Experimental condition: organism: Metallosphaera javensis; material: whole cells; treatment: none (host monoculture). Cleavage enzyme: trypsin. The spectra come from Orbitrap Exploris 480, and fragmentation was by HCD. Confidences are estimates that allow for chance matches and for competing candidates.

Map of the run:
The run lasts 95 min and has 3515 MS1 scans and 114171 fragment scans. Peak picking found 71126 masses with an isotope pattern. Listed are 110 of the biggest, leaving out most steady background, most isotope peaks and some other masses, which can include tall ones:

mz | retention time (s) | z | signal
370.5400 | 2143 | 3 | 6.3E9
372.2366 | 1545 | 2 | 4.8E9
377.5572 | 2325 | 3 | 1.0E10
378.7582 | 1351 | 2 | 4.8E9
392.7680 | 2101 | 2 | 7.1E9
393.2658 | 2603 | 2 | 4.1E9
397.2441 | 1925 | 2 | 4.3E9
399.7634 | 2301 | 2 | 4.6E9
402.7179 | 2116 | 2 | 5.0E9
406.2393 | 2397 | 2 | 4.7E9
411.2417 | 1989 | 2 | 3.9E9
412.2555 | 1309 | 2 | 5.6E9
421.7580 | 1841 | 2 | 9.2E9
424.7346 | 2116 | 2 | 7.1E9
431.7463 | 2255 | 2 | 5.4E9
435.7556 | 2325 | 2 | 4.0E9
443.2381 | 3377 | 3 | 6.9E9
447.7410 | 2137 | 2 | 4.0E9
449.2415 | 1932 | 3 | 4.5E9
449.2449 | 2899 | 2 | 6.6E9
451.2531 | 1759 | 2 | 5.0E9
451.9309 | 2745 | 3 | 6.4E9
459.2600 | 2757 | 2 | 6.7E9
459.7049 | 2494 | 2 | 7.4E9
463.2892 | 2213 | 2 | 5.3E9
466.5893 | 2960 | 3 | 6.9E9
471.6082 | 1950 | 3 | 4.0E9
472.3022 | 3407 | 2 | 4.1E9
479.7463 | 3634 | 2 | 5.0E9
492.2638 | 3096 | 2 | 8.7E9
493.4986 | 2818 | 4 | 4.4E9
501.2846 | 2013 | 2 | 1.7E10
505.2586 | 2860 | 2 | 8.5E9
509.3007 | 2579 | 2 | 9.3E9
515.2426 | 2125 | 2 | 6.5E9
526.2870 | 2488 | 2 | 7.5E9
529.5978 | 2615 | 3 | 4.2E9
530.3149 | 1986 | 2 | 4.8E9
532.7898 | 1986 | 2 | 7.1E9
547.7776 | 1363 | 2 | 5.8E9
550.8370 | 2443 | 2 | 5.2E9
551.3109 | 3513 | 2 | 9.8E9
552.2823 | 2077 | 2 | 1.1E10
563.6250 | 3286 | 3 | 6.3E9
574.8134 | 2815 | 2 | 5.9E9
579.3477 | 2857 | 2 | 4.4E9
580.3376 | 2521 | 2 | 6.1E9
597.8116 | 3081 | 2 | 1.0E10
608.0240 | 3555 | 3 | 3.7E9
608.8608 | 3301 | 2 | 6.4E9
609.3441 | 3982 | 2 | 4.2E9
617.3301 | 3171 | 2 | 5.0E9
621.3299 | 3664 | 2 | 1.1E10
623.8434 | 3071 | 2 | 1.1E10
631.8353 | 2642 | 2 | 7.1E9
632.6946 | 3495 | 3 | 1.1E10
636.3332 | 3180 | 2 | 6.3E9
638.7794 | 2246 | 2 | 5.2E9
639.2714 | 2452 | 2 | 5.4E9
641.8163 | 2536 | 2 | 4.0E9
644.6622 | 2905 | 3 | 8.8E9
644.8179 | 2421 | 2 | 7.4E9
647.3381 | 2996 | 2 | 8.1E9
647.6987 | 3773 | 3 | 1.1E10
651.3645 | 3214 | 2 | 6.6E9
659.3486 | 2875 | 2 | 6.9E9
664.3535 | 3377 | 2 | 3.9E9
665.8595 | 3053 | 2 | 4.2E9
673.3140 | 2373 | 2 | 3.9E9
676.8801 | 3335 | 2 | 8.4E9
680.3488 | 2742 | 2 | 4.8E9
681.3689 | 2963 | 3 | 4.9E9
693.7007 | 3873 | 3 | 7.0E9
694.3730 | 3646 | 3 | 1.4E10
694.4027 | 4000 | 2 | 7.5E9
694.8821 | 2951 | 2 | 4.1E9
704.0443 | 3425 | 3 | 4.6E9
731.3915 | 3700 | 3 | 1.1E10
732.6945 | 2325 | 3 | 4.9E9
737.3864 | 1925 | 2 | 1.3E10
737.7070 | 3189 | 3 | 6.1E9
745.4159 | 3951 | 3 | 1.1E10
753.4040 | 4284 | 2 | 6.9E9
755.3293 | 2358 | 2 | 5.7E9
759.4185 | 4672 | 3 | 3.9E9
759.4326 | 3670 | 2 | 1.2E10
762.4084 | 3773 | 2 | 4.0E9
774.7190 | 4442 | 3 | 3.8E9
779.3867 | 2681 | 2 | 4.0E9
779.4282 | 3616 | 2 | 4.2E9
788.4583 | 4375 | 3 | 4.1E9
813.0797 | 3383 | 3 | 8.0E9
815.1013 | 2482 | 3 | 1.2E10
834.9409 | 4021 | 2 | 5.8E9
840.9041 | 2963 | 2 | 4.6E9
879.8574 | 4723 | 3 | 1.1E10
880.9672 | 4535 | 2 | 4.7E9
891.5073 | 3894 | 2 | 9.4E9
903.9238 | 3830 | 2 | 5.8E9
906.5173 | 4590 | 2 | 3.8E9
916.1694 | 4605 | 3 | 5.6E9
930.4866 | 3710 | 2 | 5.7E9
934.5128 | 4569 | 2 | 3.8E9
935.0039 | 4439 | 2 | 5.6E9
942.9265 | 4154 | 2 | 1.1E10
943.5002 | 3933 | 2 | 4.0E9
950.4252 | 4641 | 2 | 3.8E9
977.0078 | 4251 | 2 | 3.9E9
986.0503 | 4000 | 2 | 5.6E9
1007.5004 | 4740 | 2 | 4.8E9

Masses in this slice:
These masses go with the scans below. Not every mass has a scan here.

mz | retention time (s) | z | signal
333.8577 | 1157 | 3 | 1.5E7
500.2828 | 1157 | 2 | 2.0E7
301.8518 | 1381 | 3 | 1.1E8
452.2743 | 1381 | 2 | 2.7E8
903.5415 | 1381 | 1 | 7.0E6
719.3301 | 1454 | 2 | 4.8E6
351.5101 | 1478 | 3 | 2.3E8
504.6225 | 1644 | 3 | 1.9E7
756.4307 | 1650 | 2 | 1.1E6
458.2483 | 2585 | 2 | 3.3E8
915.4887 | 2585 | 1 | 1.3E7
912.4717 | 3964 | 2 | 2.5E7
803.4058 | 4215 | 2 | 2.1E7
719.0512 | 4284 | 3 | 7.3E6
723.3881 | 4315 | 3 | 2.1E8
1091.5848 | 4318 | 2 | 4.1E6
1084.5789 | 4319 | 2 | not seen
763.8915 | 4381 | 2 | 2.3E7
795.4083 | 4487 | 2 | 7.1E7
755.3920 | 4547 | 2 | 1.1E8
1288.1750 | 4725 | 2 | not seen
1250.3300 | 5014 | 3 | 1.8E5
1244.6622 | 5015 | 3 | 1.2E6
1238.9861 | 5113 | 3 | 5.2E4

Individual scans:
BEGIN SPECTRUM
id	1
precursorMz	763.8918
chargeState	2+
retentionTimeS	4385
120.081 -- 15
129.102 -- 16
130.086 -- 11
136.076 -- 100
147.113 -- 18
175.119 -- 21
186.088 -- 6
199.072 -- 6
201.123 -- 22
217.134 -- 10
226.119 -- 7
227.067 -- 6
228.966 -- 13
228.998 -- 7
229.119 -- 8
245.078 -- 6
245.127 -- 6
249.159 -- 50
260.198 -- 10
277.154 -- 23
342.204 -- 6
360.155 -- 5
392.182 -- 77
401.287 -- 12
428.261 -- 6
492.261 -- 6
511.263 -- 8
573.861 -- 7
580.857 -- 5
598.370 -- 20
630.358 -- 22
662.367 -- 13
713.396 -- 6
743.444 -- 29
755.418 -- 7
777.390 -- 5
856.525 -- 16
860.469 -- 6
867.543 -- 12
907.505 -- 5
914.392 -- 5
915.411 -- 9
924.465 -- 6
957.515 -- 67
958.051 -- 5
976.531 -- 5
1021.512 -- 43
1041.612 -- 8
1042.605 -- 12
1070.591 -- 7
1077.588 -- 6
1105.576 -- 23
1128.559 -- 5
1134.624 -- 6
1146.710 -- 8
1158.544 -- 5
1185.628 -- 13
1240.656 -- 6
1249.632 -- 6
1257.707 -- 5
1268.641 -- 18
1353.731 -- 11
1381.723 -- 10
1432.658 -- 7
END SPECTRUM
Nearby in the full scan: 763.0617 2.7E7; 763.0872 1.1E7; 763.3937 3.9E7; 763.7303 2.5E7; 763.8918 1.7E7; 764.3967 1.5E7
Ranking: {"YLDLPFDGIGLM[+15.9949]R via the M+1 peak": 0.99}
What each peak is: 120.081: Imm-F; 136.076: Imm-Y; 175.119: y1; 249.159: a2; 277.154: b2; 342.204: int. LDL; 360.155: int. PFD; 392.182: b3; 428.261: y4-CH4SO; 492.261: y4; 511.263: y9++; 598.370: y6-CH4SO; 662.367: y6; 713.396: y7-CH4SO; 777.390: y7; 860.469: y8-CH4SO; 924.465: y8; 957.515: y9-CH4SO; 1021.512: y9; 1185.628: y11-CH4SO; 1249.632: y11

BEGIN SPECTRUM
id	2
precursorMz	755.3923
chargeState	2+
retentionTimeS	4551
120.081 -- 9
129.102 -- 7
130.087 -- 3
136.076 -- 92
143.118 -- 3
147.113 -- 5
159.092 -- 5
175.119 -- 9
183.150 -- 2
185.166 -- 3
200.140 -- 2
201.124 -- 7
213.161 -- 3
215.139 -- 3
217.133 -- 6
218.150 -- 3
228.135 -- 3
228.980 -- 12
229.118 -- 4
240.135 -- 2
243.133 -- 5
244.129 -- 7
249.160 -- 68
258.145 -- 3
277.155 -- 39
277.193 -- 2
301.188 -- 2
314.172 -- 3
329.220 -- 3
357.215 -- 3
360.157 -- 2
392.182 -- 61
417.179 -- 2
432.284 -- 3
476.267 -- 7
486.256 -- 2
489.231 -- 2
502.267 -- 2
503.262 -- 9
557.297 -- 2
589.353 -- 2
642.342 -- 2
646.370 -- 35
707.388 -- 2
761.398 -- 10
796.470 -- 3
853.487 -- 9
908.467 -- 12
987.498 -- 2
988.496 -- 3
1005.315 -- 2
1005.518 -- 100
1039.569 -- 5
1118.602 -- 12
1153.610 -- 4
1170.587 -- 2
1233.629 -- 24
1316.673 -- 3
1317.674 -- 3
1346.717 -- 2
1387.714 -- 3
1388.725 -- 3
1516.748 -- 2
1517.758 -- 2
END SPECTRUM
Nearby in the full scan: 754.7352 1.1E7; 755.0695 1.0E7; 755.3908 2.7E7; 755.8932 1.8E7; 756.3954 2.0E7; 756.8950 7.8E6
Ranking: {"YLDLPFDGIGLMR": 0.99}
What each peak is: 120.081: Imm-F; 136.076: Imm-Y; 175.119: y1; 201.124: int. LD-CO; 228.135: int. GIG; 229.118: int. LD; 249.160: a2; 277.155: b2; 360.157: int. PFD; 392.182: b3; 417.179: int. PFDG; 476.267: y4; 503.262: y9++; 589.353: y5; 646.370: y6; 761.398: y7; 908.467: y8; 988.496: y9-NH3; 1005.518: y9; 1118.602: y10; 1233.629: y11; 1346.717: y12
Another precursor seems to contribute: IYISGVLEAYNWGGGHLTLAK, 3+, precursor 754.74. Ions: 147.113: y1; 218.150: y2; 432.284: y4; 796.470: y8; 853.487: y9; 1039.569: y10; 1153.610: y11; 1316.673: y12; 1387.714: y13; 1516.748: y14

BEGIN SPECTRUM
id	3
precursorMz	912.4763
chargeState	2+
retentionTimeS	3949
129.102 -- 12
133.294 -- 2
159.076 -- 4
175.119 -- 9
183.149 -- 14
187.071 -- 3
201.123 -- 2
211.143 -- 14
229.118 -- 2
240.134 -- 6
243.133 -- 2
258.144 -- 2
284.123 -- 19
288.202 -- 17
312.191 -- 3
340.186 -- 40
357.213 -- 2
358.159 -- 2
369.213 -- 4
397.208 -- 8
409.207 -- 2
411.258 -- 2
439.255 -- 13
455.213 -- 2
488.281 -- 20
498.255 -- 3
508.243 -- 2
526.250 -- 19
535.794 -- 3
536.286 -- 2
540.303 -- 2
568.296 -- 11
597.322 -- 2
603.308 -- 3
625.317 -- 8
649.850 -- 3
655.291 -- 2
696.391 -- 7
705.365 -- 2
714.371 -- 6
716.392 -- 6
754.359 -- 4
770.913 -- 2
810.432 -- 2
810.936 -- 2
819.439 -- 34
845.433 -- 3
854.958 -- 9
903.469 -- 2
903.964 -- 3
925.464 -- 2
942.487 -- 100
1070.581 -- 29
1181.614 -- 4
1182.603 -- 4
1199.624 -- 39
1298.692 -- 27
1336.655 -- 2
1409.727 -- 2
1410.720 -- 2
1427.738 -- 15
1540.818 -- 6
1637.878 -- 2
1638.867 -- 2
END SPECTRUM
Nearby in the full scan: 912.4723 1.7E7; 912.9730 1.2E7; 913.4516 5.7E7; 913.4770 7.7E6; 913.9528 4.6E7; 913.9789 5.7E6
Ranking: {"DAPLEVEKPELDAEIR": 0.99}
What each peak is: 159.076: a2; 175.119: y1; 183.149: int. PL-CO; 187.071: b2; 201.123: int. EV-CO; 211.143: int. PL; 229.118: int. EV; 240.134: int. EK-H2O; 243.133: int. LE; 258.144: int. EK; 284.123: b3; 288.202: y2; 340.186: int. PLE; 357.213: int. VEK; 358.159: int. EVE; 369.213: a4; 397.208: b4; 439.255: int. PLEV; 455.213: int. PELD; 488.281: y4; 498.255: a5; 508.243: b5-H2O; 526.250: b5; 535.794: y9++; 568.296: int. PLEVE; 597.322: a6; 603.308: y5; 625.317: b6; 649.850: y11++; 655.291: int. PELDAE; 696.391: int. PLEVEK; 705.365: y12-H2O++; 714.371: y12++; 716.392: y6; 754.359: b7; 770.913: y13++; 810.432: y14-H2O++; 810.936: y14-H2O++ 13C; 819.439: y14++; 845.433: y7; 854.958: y15++; 903.469: p-H2O++; 903.964: p-NH3++; 925.464: y8-NH3; 942.487: y8; 1070.581: y9; 1181.614: y10-H2O; 1182.603: y10-NH3; 1199.624: y10; 1298.692: y11; 1336.655: b12; 1409.727: y12-H2O; 1410.720: y12-NH3; 1427.738: y12; 1540.818: y13; 1637.878: y14

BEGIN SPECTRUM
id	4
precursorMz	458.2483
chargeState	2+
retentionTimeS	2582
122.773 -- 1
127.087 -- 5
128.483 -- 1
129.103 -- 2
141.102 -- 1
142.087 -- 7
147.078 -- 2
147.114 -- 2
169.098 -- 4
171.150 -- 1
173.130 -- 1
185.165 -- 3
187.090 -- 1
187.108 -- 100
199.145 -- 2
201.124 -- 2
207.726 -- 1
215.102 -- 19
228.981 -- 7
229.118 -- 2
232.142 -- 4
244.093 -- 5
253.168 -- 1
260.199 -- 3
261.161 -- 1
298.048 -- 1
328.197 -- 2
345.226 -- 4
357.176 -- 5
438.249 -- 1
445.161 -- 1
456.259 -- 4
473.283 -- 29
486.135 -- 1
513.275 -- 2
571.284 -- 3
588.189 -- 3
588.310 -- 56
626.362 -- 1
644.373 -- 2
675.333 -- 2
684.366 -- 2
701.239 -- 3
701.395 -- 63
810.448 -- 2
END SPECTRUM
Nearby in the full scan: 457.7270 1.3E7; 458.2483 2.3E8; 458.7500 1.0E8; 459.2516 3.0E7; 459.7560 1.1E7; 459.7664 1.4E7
Ranking: {"DVIDQLRG": 0.99}
What each peak is: 187.108: a2; 201.124: int. ID-CO; 215.102: b2; 229.118: int. ID; 232.142: y2; 244.093: int. DQ; 328.197: y3-NH3; 345.226: y3; 357.176: int. IDQ; 456.259: y4-NH3; 473.283: y4; 571.284: b5; 588.310: y5; 684.366: b6; 701.395: y6

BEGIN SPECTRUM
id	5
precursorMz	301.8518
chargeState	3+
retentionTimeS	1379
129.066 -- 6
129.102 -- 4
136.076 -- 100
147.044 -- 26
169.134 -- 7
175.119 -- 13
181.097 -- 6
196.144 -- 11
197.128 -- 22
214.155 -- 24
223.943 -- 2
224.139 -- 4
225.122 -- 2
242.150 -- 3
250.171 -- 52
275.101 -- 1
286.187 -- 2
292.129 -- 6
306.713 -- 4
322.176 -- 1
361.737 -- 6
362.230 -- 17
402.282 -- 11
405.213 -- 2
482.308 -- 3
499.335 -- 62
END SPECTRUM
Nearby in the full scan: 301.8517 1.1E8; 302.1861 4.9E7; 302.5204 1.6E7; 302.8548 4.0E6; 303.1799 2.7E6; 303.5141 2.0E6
Ranking: {"YQIPVKR": 0.99}
What each peak is: 136.076: Imm-Y; 169.134: int. PV-CO; 175.119: y1; 197.128: int. PV; 214.155: int. QI-CO; 242.150: int. QI; 250.171: y4++; 275.101: b2-NH3; 286.187: y2-NH3; 292.129: b2; 306.713: y5++; 362.230: y6-NH3++; 402.282: y3; 405.213: b3; 482.308: y4-NH3; 499.335: y4

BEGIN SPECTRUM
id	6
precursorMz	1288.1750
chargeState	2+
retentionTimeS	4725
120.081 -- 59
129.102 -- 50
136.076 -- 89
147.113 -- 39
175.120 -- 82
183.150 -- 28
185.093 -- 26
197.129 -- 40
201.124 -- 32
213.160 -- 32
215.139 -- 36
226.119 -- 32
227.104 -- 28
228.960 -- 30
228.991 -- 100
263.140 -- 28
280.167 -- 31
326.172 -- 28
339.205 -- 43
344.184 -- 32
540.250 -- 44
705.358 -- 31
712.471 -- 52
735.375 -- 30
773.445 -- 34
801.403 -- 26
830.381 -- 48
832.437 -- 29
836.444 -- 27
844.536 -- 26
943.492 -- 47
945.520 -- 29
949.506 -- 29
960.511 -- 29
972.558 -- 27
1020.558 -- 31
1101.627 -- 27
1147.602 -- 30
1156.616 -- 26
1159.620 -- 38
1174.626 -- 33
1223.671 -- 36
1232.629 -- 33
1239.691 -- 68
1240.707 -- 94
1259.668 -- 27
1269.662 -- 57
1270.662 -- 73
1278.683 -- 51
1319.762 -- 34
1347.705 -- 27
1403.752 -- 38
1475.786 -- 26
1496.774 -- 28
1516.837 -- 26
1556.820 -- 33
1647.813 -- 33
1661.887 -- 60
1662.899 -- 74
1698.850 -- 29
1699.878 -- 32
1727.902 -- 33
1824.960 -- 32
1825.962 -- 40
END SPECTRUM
Ranking: {"LTEMIFLTETMYSAGIAASLNAVK via the M+1 peak": 0.70}
What each peak is: 120.081: Imm-F; 129.102: y1-H2O; 136.076: Imm-Y; 147.113: y1; 197.129: b2-H2O; 215.139: b2; 326.172: b3-H2O; 344.184: b3; 735.375: b6; 773.445: y8; 949.506: b8; 1101.627: y12; 1496.774: y15

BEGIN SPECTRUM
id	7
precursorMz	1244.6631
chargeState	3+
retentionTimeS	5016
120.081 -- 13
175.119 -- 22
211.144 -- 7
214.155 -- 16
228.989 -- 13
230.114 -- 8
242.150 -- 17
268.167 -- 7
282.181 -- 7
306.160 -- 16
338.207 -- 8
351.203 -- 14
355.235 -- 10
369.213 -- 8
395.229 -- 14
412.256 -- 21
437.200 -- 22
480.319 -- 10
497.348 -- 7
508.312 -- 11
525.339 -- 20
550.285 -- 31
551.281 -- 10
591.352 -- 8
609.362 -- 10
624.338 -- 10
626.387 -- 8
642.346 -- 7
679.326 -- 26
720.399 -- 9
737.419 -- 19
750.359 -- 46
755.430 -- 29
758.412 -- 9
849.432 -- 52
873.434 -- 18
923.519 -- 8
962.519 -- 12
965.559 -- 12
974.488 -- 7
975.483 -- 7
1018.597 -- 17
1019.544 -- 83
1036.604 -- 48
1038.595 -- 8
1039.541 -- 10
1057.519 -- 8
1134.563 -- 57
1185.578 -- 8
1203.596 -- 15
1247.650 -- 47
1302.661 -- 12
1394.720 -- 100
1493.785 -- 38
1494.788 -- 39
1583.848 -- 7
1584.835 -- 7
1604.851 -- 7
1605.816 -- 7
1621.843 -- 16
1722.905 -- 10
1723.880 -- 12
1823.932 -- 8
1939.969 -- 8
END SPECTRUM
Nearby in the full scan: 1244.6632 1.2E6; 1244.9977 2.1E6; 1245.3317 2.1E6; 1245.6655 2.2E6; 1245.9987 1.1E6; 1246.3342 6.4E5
Ranking: {"QILGITEPLAPLGTLFEDTTQVFLDGIVAELMMR": 0.99}
What each peak is: 120.081: Imm-F; 175.119: y1; 211.144: int. PL; 214.155: a2; 230.114: int. TQ; 242.150: b2; 268.167: int. PLG; 282.181: int. PLA; 306.160: y2; 338.207: b3-NH3; 355.235: b3; 369.213: int. PLGT; 395.229: b4-NH3; 412.256: b4; 437.200: y3; 497.348: a5; 508.312: b5-NH3; 525.339: b5; 550.285: y4; 609.362: b6-NH3; 626.387: b6; 679.326: y5; 737.419: b7-H2O; 750.359: y6; 755.430: b7; 849.432: y7; 962.519: y8; 965.559: b9; 1018.597: b10-H2O; 1019.544: y9; 1036.604: b10; 1134.563: y10; 1247.650: y11; 1394.720: y12; 1493.785: y13; 1494.788: y13 13C; 1621.843: y14; 1722.905: y15; 1823.932: y16

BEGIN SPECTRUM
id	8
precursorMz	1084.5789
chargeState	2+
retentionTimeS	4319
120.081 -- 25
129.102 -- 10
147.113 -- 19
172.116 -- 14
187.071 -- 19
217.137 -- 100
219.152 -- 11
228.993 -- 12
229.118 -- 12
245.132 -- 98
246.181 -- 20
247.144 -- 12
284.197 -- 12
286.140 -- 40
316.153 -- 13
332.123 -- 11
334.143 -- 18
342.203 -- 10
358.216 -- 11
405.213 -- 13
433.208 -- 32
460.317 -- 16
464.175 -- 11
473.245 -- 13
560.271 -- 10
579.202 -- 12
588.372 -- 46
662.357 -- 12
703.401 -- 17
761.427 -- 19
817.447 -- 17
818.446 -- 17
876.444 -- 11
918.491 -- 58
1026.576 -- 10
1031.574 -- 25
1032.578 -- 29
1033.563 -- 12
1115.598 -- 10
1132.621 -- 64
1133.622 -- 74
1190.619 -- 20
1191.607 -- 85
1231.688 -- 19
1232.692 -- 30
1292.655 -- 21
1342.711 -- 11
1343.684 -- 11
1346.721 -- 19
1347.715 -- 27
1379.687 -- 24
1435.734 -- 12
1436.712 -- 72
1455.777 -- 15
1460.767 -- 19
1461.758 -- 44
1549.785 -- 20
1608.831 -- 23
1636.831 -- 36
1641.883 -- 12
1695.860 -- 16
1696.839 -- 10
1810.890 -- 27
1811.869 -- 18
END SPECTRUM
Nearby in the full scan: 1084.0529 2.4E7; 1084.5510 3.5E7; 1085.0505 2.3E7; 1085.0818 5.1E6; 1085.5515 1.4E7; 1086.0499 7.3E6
Ranking: {"GEVIQSVIDLDTFK[+14.0157]DAIYK": 0.10, "GEVIQSVIDLDTFKD[+14.0157]AIYK": 0.10, "GEVIQSVIDLD[+14.0157]TFKDAIYK": 0.05, "GEVIQSVID[+14.0157]LDTFKDAIYK": 0.05}
What each peak is (top candidate): 120.081: Imm-F; 129.102: y1-H2O; 147.113: y1; 187.071: b2; 286.140: b3; 1455.777: y12; 1641.883: y14

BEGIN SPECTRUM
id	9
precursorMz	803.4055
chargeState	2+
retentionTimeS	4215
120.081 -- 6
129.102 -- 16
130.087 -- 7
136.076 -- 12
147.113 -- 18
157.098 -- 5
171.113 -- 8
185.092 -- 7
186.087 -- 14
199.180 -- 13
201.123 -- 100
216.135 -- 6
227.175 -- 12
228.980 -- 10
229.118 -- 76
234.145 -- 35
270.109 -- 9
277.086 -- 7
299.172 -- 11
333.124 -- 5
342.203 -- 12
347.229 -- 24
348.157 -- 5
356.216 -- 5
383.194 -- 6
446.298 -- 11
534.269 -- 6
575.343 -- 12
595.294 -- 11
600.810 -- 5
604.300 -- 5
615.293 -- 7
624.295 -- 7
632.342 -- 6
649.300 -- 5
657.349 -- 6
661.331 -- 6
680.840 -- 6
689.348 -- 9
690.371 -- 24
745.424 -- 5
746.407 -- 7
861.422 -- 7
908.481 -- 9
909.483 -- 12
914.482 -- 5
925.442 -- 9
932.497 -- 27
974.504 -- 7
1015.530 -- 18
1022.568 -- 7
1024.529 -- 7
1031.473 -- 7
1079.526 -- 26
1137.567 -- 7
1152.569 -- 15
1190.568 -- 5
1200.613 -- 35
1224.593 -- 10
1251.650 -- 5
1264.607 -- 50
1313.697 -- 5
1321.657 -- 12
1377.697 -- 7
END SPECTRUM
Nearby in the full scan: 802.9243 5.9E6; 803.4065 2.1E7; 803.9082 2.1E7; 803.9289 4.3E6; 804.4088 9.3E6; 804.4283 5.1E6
Ranking: {"DIIGQM[+15.9949]ELDEVLSK": 0.99}
What each peak is: 129.102: y1-H2O; 130.087: y1-NH3; 147.113: y1; 171.113: int. IG; 186.087: int. GQ; 199.180: int. II-CO; 201.123: a2; 216.135: y2-H2O; 227.175: int. II; 229.118: b2; 234.145: y2; 277.086: int. M[+15.9949]E; 299.172: int. IGQ; 333.124: int. GQM[+15.9949]; 342.203: b3; 347.229: y3; 446.298: y4; 575.343: y5; 595.294: y10-H2O++; 604.300: y10++; 624.295: y11-NH3++; 657.349: y12-CH4SO++; 680.840: y12-NH3++; 689.348: y12++; 690.371: y6; 914.482: y8-H2O; 932.497: y8; 1015.530: y9-CH4SO; 1031.473: b9; 1079.526: y9; 1190.568: y10-NH3; 1200.613: y11-CH4SO; 1264.607: y11; 1313.697: y12-CH4SO; 1377.697: y12

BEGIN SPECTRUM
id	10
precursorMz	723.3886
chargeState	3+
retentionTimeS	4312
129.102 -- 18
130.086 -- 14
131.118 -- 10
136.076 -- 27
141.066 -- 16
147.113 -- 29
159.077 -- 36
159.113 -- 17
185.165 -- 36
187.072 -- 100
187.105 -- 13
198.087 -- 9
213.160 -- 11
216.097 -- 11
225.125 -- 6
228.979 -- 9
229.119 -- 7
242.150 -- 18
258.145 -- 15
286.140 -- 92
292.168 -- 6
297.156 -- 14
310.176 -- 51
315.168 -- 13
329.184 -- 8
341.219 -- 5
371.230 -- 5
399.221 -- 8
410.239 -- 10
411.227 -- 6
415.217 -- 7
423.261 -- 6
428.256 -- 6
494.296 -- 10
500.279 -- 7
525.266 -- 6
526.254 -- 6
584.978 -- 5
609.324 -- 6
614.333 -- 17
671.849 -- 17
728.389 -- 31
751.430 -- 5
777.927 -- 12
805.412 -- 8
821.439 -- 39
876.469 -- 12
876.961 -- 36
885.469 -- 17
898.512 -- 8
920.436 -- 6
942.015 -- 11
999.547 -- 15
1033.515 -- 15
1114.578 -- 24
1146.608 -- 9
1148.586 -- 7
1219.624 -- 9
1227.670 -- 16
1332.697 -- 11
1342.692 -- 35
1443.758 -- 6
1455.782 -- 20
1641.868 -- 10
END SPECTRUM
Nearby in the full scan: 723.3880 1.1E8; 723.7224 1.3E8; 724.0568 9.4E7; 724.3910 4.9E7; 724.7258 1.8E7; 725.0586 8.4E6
Ranking: {"GEVIQSVIDLDTFK[+14.0157]DAIYK": 0.90}
What each peak is: 129.102: y1-H2O; 130.086: y1-NH3; 136.076: Imm-Y; 147.113: y1; 159.077: a2; 185.165: int. VI-CO; 187.072: b2; 198.087: int. QS-H2O; 213.160: int. VI; 216.097: int. QS; 229.119: int. EV; 242.150: int. IQ; 258.145: a3; 286.140: b3; 292.168: y2-H2O; 297.156: int. QSV-H2O; 310.176: y2; 315.168: int. QSV; 329.184: int. IQS; 341.219: int. VIQ; 371.230: a4; 399.221: b4; 415.217: int. SVID; 423.261: y3; 494.296: y4; 500.279: y8++; 609.324: y5; 614.333: y10++; 671.849: y11++; 728.389: y12++; 751.430: y6; 777.927: y13++; 821.439: y14++; 876.469: y15-H2O++; 876.961: y15-NH3++; 885.469: y15++; 898.512: y7; 942.015: y16++; 999.547: y8; 1114.578: y9; 1227.670: y10; 1342.692: y11; 1455.782: y12; 1641.868: y14

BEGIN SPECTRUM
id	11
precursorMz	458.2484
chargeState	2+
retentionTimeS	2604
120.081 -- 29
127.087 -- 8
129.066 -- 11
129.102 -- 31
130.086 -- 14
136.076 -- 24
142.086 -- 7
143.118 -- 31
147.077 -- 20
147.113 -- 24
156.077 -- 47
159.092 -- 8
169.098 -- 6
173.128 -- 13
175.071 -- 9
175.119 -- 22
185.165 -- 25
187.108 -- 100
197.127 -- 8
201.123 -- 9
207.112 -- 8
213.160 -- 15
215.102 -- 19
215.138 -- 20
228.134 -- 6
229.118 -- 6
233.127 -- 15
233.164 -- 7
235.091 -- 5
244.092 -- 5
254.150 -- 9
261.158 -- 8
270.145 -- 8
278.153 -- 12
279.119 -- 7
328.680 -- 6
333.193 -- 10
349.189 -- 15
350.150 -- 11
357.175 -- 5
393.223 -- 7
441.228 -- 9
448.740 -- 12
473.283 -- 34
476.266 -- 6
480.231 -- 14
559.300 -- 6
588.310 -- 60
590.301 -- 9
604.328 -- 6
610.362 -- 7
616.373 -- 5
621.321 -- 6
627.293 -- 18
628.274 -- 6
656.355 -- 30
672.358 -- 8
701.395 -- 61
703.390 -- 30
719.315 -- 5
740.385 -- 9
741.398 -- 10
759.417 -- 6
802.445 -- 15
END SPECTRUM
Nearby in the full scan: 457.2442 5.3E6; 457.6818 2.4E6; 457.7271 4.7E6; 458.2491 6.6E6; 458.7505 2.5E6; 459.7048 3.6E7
The same precursor as scan 4 and at about the same time. The peaks in common include that scan's b2, y4, y5 and y6.
Ranking: {"DVIDQLRG": 0.90}
What each peak is: 187.108: a2; 215.102: b2; 357.175: int. IDQ; 473.283: y4; 588.310: y5; 701.395: y6

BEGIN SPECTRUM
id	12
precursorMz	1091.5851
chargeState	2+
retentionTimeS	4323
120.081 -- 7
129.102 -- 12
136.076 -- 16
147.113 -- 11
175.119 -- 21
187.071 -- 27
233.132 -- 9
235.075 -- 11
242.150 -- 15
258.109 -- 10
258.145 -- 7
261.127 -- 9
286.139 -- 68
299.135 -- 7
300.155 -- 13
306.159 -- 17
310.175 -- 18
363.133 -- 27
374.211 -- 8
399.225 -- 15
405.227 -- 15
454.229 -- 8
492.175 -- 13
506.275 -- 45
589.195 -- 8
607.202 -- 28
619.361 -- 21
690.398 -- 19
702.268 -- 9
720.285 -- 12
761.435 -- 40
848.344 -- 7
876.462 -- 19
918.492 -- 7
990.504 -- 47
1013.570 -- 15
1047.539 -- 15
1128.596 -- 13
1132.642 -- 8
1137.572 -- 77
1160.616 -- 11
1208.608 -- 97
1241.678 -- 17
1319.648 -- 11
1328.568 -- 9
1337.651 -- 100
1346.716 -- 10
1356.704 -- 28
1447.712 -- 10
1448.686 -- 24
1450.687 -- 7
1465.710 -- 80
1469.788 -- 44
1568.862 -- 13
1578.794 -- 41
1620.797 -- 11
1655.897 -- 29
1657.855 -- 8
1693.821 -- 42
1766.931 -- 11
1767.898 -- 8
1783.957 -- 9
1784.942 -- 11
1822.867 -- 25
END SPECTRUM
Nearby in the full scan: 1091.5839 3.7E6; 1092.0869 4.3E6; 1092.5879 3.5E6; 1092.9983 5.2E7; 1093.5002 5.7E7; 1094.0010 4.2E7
Ranking: no confident match

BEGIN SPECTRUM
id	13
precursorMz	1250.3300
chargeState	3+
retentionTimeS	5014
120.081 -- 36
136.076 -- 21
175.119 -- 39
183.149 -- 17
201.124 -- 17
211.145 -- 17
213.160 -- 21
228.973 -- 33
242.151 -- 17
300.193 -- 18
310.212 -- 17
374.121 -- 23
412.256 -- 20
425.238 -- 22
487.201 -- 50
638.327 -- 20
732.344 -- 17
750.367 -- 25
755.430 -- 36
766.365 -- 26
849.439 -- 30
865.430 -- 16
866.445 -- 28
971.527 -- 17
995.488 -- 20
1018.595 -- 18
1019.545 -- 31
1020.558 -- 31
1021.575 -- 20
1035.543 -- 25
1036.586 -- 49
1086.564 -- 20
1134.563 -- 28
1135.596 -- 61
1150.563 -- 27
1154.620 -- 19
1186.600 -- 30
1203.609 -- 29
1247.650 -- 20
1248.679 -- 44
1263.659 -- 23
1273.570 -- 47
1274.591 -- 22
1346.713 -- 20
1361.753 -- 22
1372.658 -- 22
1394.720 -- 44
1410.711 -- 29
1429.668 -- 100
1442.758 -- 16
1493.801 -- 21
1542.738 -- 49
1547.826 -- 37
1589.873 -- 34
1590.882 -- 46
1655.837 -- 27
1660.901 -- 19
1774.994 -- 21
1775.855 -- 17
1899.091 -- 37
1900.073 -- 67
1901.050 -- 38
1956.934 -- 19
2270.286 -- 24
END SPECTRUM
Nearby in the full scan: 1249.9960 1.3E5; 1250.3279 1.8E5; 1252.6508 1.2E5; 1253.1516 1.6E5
Ranking: {"QILGITEPLAP[+15.9949]LGTLFEDTTQVFLDGIVAELMMR via the M+1 peak": 0.75, "QILGITEPLAPLGTLFEDTTQVFLDGIVAELM[+15.9949]MR via the M+1 peak": 0.05}
What each peak is (top candidate): 120.081: Imm-F; 175.119: y1; 242.151: b2; 412.256: b4; 732.344: y6-H2O; 750.367: y6; 755.430: b7; 849.439: y7; 1018.595: b10-H2O; 1019.545: y9; 1036.586: b10; 1134.563: y10; 1247.650: y11; 1394.720: y12; 1493.801: y13

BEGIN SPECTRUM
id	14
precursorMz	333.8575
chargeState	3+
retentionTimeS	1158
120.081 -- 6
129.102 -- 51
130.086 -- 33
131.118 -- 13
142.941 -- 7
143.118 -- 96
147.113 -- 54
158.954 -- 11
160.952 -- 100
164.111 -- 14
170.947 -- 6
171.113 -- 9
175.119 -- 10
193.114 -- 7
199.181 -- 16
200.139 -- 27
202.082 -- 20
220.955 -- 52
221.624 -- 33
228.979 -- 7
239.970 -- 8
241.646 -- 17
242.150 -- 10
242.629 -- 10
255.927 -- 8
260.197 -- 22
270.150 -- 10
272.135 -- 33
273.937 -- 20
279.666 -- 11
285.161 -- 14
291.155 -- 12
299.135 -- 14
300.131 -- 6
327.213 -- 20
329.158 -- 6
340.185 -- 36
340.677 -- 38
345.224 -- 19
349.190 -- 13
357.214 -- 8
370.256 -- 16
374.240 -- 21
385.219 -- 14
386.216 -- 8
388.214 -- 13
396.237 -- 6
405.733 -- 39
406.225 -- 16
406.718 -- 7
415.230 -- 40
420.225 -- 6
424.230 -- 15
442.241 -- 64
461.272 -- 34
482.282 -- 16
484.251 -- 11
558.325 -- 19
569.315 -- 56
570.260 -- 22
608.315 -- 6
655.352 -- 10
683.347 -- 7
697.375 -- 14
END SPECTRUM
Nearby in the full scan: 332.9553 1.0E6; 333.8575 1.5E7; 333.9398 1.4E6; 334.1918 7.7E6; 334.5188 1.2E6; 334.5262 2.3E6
Ranking: {"GIRDPSNIK": 0.99}
What each peak is: 129.102: y1-H2O; 130.086: y1-NH3; 143.118: a2; 147.113: y1; 164.111: b3++; 171.113: b2; 221.624: b4++; 260.197: y2; 270.150: b5++; 279.666: y5++; 299.135: int. PSN; 327.213: b3; 357.214: y3-NH3; 374.240: y3; 385.219: int. IRD; 406.225: y7-H2O++; 406.718: y7-NH3++; 415.230: y7++; 424.230: b4-H2O; 442.241: b4; 461.272: y4; 558.325: y5; 608.315: b6-H2O

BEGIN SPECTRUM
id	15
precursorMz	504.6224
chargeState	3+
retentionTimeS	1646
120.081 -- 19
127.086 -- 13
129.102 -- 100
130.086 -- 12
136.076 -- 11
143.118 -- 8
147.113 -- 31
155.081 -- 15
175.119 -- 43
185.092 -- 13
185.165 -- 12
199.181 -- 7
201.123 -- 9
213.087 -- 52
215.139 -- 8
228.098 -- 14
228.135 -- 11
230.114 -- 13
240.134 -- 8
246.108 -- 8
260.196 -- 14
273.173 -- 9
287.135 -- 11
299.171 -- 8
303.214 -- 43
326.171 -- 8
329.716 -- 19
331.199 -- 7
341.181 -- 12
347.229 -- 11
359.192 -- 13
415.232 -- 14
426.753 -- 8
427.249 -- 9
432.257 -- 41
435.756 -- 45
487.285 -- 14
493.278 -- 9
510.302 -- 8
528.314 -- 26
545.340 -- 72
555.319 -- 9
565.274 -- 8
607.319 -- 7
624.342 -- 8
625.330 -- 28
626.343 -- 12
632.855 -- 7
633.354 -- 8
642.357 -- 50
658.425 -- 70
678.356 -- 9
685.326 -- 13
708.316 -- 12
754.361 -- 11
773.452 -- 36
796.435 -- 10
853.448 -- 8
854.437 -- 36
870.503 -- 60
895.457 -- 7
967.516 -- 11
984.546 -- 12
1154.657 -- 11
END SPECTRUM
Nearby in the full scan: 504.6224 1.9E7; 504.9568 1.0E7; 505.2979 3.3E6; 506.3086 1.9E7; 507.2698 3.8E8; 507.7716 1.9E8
Ranking: {"KTQGLNPDILEKR": 0.99}
What each peak is: 175.119: y1; 185.092: int. PD-CO; 213.087: int. PD; 228.135: int. LN; 230.114: int. TQ; 273.173: y4++; 287.135: int. TQG; 299.171: int. QGL; 303.214: y2; 326.171: int. PDI; 329.716: y5++; 341.181: b3-NH3; 415.232: b4; 426.753: y7-H2O++; 432.257: y3; 435.756: y7++; 510.302: b5-H2O; 528.314: b5; 545.340: y4; 624.342: b6-H2O; 625.330: b6-NH3; 632.855: y11-H2O++; 633.354: y11-H2O++ 13C; 642.357: b6; 658.425: y5; 773.452: y6; 854.437: b8; 870.503: y7; 967.516: b9; 984.546: y8; 1154.657: y10

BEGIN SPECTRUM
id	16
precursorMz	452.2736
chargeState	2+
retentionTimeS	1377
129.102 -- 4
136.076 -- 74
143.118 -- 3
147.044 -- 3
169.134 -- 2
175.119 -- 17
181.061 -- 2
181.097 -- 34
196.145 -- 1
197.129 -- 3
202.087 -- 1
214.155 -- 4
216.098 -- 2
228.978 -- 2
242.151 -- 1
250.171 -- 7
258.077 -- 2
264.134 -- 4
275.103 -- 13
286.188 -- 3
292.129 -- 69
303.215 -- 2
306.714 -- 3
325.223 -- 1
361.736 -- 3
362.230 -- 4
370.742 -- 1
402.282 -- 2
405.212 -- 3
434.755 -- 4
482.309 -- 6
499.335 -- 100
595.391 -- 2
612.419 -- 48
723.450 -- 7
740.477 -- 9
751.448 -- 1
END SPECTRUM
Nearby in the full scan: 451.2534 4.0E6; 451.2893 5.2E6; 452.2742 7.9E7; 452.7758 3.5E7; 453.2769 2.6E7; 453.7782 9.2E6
Same neutral mass as scan 5, at another charge and at about the same time. The peaks in common include that scan's b2, b3, y1, y3, y4, y4++ and y5++.
Ranking: {"YQIPVKR": 0.99}
What each peak is: 136.076: Imm-Y; 169.134: int. PV-CO; 175.119: y1; 197.129: int. PV; 214.155: int. QI-CO; 242.151: int. QI; 250.171: y4++; 264.134: a2; 275.103: b2-NH3; 286.188: y2-NH3; 292.129: b2; 303.215: y2; 306.714: y5++; 325.223: int. PVK; 362.230: y6-NH3++; 370.742: y6++; 402.282: y3; 405.212: b3; 482.309: y4-NH3; 499.335: y4; 595.391: y5-NH3; 612.419: y5; 723.450: y6-NH3; 740.477: y6

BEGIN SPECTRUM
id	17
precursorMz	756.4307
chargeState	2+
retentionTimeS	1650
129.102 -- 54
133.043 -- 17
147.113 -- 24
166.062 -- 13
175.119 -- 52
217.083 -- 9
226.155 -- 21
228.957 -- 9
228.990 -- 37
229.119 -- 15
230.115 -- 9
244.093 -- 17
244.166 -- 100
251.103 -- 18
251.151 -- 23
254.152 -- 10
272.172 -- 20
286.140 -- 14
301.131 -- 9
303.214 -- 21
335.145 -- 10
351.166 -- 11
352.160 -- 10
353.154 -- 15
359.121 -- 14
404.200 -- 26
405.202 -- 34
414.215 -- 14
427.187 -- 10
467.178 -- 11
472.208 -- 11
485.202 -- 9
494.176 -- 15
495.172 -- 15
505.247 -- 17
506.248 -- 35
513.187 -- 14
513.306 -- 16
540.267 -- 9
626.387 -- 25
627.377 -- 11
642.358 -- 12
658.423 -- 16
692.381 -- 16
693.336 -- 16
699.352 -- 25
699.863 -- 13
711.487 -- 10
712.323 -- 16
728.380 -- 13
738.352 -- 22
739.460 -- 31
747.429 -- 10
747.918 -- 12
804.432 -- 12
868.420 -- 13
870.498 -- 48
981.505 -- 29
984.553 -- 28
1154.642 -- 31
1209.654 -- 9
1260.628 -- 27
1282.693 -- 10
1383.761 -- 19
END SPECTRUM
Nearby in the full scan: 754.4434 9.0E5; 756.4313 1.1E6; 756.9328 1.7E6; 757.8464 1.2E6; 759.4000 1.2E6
Same neutral mass as scan 15, in a different charge state and at about the same time. Recurring here: scan 15's b6, y1, y2, y5, y7, y8 and y10.
Ranking: {"KTQGLNPDILEKR": 0.99}
What each peak is: 175.119: y1; 303.214: y2; 642.358: b6; 658.423: y5; 692.381: y12++; 747.429: p-H2O++; 747.918: p-NH3++; 870.498: y7; 984.553: y8; 1154.642: y10; 1209.654: b11; 1282.693: y11; 1383.761: y12

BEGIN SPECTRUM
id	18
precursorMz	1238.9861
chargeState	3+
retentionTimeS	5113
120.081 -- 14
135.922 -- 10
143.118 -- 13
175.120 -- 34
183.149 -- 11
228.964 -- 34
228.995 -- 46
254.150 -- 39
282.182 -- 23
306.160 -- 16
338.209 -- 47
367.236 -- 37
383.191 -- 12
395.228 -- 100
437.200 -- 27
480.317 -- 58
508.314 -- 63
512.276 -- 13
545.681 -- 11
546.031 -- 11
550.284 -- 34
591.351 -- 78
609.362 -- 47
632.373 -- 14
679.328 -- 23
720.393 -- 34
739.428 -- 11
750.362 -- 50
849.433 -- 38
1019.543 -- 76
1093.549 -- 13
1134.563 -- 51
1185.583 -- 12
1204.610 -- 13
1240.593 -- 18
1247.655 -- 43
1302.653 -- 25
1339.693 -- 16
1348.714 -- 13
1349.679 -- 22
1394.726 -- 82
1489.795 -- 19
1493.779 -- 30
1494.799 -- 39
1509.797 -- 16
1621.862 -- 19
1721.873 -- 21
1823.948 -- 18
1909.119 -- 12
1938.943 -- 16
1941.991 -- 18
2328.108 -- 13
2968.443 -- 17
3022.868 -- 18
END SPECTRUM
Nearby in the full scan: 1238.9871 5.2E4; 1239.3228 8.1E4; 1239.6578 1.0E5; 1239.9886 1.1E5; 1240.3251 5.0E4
Relative to scan 7, this peptide measures about 17.03 Da lighter. Recurring here: that scan's y7, y9, y10, y11, y12, y13, y14 and y16. Moved by the same mass: that scan's b3 to 338.209, b4 to 395.228, b5 to 508.314, b6 to 609.362.
Ranking: {"[-17.0265]-QILGITEPLAPLGTLFEDTTQVFLDGIVAELMMR": 0.99}
What each peak is: 120.081: Imm-F; 175.120: y1; 282.182: int. PLA; 306.160: y2; 338.209: b3; 367.236: a4; 395.228: b4; 437.200: y3; 480.317: a5; 508.314: b5; 550.284: y4; 591.351: b6-H2O; 609.362: b6; 679.328: y5; 720.393: b7-H2O; 750.362: y6; 849.433: y7; 1019.543: y9; 1134.563: y10; 1247.655: y11; 1339.693: y24-H2O++; 1348.714: y24++; 1394.726: y12; 1493.779: y13; 1621.862: y14; 1823.948: y16; 1938.943: y17

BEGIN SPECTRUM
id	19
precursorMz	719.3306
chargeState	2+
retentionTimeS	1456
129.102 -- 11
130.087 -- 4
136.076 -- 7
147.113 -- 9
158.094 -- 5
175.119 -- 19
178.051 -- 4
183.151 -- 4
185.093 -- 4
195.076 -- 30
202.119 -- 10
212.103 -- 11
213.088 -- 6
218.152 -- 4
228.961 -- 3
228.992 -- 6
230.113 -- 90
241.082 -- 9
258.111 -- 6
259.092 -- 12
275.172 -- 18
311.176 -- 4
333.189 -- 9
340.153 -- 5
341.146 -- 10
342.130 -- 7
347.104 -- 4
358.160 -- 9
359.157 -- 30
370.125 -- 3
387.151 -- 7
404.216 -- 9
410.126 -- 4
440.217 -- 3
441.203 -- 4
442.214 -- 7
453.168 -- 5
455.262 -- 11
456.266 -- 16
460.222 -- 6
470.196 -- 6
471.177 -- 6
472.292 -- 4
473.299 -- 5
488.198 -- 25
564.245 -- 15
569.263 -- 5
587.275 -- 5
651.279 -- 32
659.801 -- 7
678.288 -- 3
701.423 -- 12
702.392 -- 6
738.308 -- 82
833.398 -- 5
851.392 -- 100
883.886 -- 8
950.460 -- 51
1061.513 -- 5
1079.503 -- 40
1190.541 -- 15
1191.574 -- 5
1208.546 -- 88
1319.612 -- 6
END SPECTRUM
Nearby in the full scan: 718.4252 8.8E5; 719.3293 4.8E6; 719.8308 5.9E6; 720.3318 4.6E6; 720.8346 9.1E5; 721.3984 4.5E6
Ranking: none found

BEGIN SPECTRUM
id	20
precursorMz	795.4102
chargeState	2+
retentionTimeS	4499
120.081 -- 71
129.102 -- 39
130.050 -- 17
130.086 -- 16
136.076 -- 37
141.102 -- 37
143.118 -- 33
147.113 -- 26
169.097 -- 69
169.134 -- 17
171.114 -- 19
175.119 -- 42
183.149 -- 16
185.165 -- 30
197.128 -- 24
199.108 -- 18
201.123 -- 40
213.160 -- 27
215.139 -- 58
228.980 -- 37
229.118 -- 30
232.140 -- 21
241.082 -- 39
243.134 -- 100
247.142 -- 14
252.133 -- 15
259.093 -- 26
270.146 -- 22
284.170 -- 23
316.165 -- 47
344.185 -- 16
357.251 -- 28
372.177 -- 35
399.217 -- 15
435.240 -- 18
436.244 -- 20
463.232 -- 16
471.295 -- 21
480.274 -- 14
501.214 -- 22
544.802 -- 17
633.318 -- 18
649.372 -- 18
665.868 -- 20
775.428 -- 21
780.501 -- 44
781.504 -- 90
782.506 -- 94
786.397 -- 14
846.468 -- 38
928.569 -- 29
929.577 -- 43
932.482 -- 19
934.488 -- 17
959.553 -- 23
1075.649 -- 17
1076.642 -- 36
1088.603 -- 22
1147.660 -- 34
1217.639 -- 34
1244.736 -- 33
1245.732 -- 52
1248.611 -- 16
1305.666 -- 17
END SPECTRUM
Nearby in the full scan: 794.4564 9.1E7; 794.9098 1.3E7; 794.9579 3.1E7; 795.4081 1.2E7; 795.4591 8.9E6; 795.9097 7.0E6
Compared with scan 9, this peptide measures about 15.99 Da lighter. The peaks in common include that scan's b2, y1 and y8. Shifted by that mass: that scan's y11 to 1248.611.
Ranking: {"DIIGQMELDEVLSK": 0.90}
What each peak is: 129.102: y1-H2O; 130.086: y1-NH3; 147.113: y1; 201.123: a2; 229.118: b2; 399.217: b4; 786.397: p-H2O++; 932.482: y8; 1248.611: y11

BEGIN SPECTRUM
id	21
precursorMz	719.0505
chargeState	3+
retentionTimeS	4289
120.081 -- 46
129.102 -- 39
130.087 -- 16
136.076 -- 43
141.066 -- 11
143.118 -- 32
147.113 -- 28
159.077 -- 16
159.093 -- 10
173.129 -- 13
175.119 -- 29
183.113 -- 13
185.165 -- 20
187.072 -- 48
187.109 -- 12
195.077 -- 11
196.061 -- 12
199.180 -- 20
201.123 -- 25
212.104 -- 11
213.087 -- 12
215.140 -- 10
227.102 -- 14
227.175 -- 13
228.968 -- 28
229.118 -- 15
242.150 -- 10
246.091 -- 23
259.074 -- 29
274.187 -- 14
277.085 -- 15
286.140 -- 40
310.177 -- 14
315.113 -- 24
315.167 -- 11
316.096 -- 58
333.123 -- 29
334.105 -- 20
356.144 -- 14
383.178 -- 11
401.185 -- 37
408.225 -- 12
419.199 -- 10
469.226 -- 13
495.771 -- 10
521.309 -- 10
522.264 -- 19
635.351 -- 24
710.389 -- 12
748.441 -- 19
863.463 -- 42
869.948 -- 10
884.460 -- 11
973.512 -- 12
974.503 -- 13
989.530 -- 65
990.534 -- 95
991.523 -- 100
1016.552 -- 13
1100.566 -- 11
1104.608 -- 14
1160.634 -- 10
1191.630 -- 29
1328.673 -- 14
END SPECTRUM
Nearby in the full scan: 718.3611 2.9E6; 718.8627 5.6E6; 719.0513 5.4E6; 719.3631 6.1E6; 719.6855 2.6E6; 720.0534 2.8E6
Ranking: {"GEVIQSVIDLDTFKDAIYK via the M+1 peak": 0.90}
What each peak is: 120.081: Imm-F; 129.102: y1-H2O; 130.087: y1-NH3; 136.076: Imm-Y; 147.113: y1; 159.077: a2; 187.072: b2; 286.140: b3; 310.177: y2; 869.948: y15-NH3++; 1100.566: y9; 1328.673: y11

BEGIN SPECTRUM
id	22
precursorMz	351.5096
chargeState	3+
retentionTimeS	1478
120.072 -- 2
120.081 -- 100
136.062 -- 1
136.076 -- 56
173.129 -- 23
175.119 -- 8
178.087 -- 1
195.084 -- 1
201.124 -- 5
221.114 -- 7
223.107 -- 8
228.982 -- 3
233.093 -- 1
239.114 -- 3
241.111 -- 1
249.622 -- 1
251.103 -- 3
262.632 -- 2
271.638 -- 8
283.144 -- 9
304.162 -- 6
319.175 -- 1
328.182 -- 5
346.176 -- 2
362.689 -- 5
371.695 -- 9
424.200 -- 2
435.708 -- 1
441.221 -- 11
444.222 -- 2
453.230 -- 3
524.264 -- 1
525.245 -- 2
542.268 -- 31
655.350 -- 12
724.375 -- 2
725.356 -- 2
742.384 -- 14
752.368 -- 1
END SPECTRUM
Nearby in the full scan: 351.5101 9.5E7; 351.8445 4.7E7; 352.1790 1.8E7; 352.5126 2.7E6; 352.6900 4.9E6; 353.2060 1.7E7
Ranking: {"FYSLTHER": 0.99}
What each peak is: 120.081: Imm-F; 136.076: Imm-Y; 173.129: int. SL-CO; 175.119: y1; 201.124: int. SL; 221.114: y3++; 223.107: int. YS-CO; 233.093: int. YS-H2O; 239.114: int. TH; 251.103: int. YS; 262.632: y4-H2O++; 271.638: y4++; 283.144: a2; 304.162: y2; 319.175: y5-H2O++; 328.182: y5++; 362.689: y6-H2O++; 371.695: y6++; 441.221: y3; 444.222: y7-H2O++; 453.230: y7++; 525.245: y4-NH3; 542.268: y4; 655.350: y5; 724.375: y6-H2O; 725.356: y6-NH3; 742.384: y6

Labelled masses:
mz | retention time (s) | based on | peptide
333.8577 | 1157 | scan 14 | GIRDPSNIK
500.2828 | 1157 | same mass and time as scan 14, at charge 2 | GIRDPSNIK
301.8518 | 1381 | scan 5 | YQIPVKR
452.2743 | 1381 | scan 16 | YQIPVKR
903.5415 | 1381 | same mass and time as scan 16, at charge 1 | YQIPVKR
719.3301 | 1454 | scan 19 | unknown
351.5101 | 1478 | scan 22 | FYSLTHER
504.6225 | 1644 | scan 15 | KTQGLNPDILEKR
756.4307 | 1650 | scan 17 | KTQGLNPDILEKR
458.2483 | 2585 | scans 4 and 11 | DVIDQLRG
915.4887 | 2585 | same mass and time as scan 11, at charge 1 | DVIDQLRG
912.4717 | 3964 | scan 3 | DAPLEVEKPELDAEIR
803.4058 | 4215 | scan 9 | DIIGQM[+15.9949]ELDEVLSK
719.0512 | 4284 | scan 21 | GEVIQSVIDLDTFKDAIYK via the M+1 peak
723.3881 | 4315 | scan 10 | GEVIQSVIDLDTFK[+14.0157]DAIYK
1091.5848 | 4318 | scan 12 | unknown
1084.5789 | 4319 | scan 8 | GEVIQSVIDLDTFK[+14.0157]DAIYK (only a guess)
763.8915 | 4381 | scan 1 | YLDLPFDGIGLM[+15.9949]R via the M+1 peak
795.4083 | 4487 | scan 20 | DIIGQMELDEVLSK
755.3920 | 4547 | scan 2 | YLDLPFDGIGLMR
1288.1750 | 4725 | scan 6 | LTEMIFLTETMYSAGIAASLNAVK via the M+1 peak (uncertain)
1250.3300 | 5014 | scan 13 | QILGITEPLAP[+15.9949]LGTLFEDTTQVFLDGIVAELMMR via the M+1 peak (uncertain)
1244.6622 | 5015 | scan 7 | QILGITEPLAPLGTLFEDTTQVFLDGIVAELMMR
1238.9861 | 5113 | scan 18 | [-17.0265]-QILGITEPLAPLGTLFEDTTQVFLDGIVAELMMR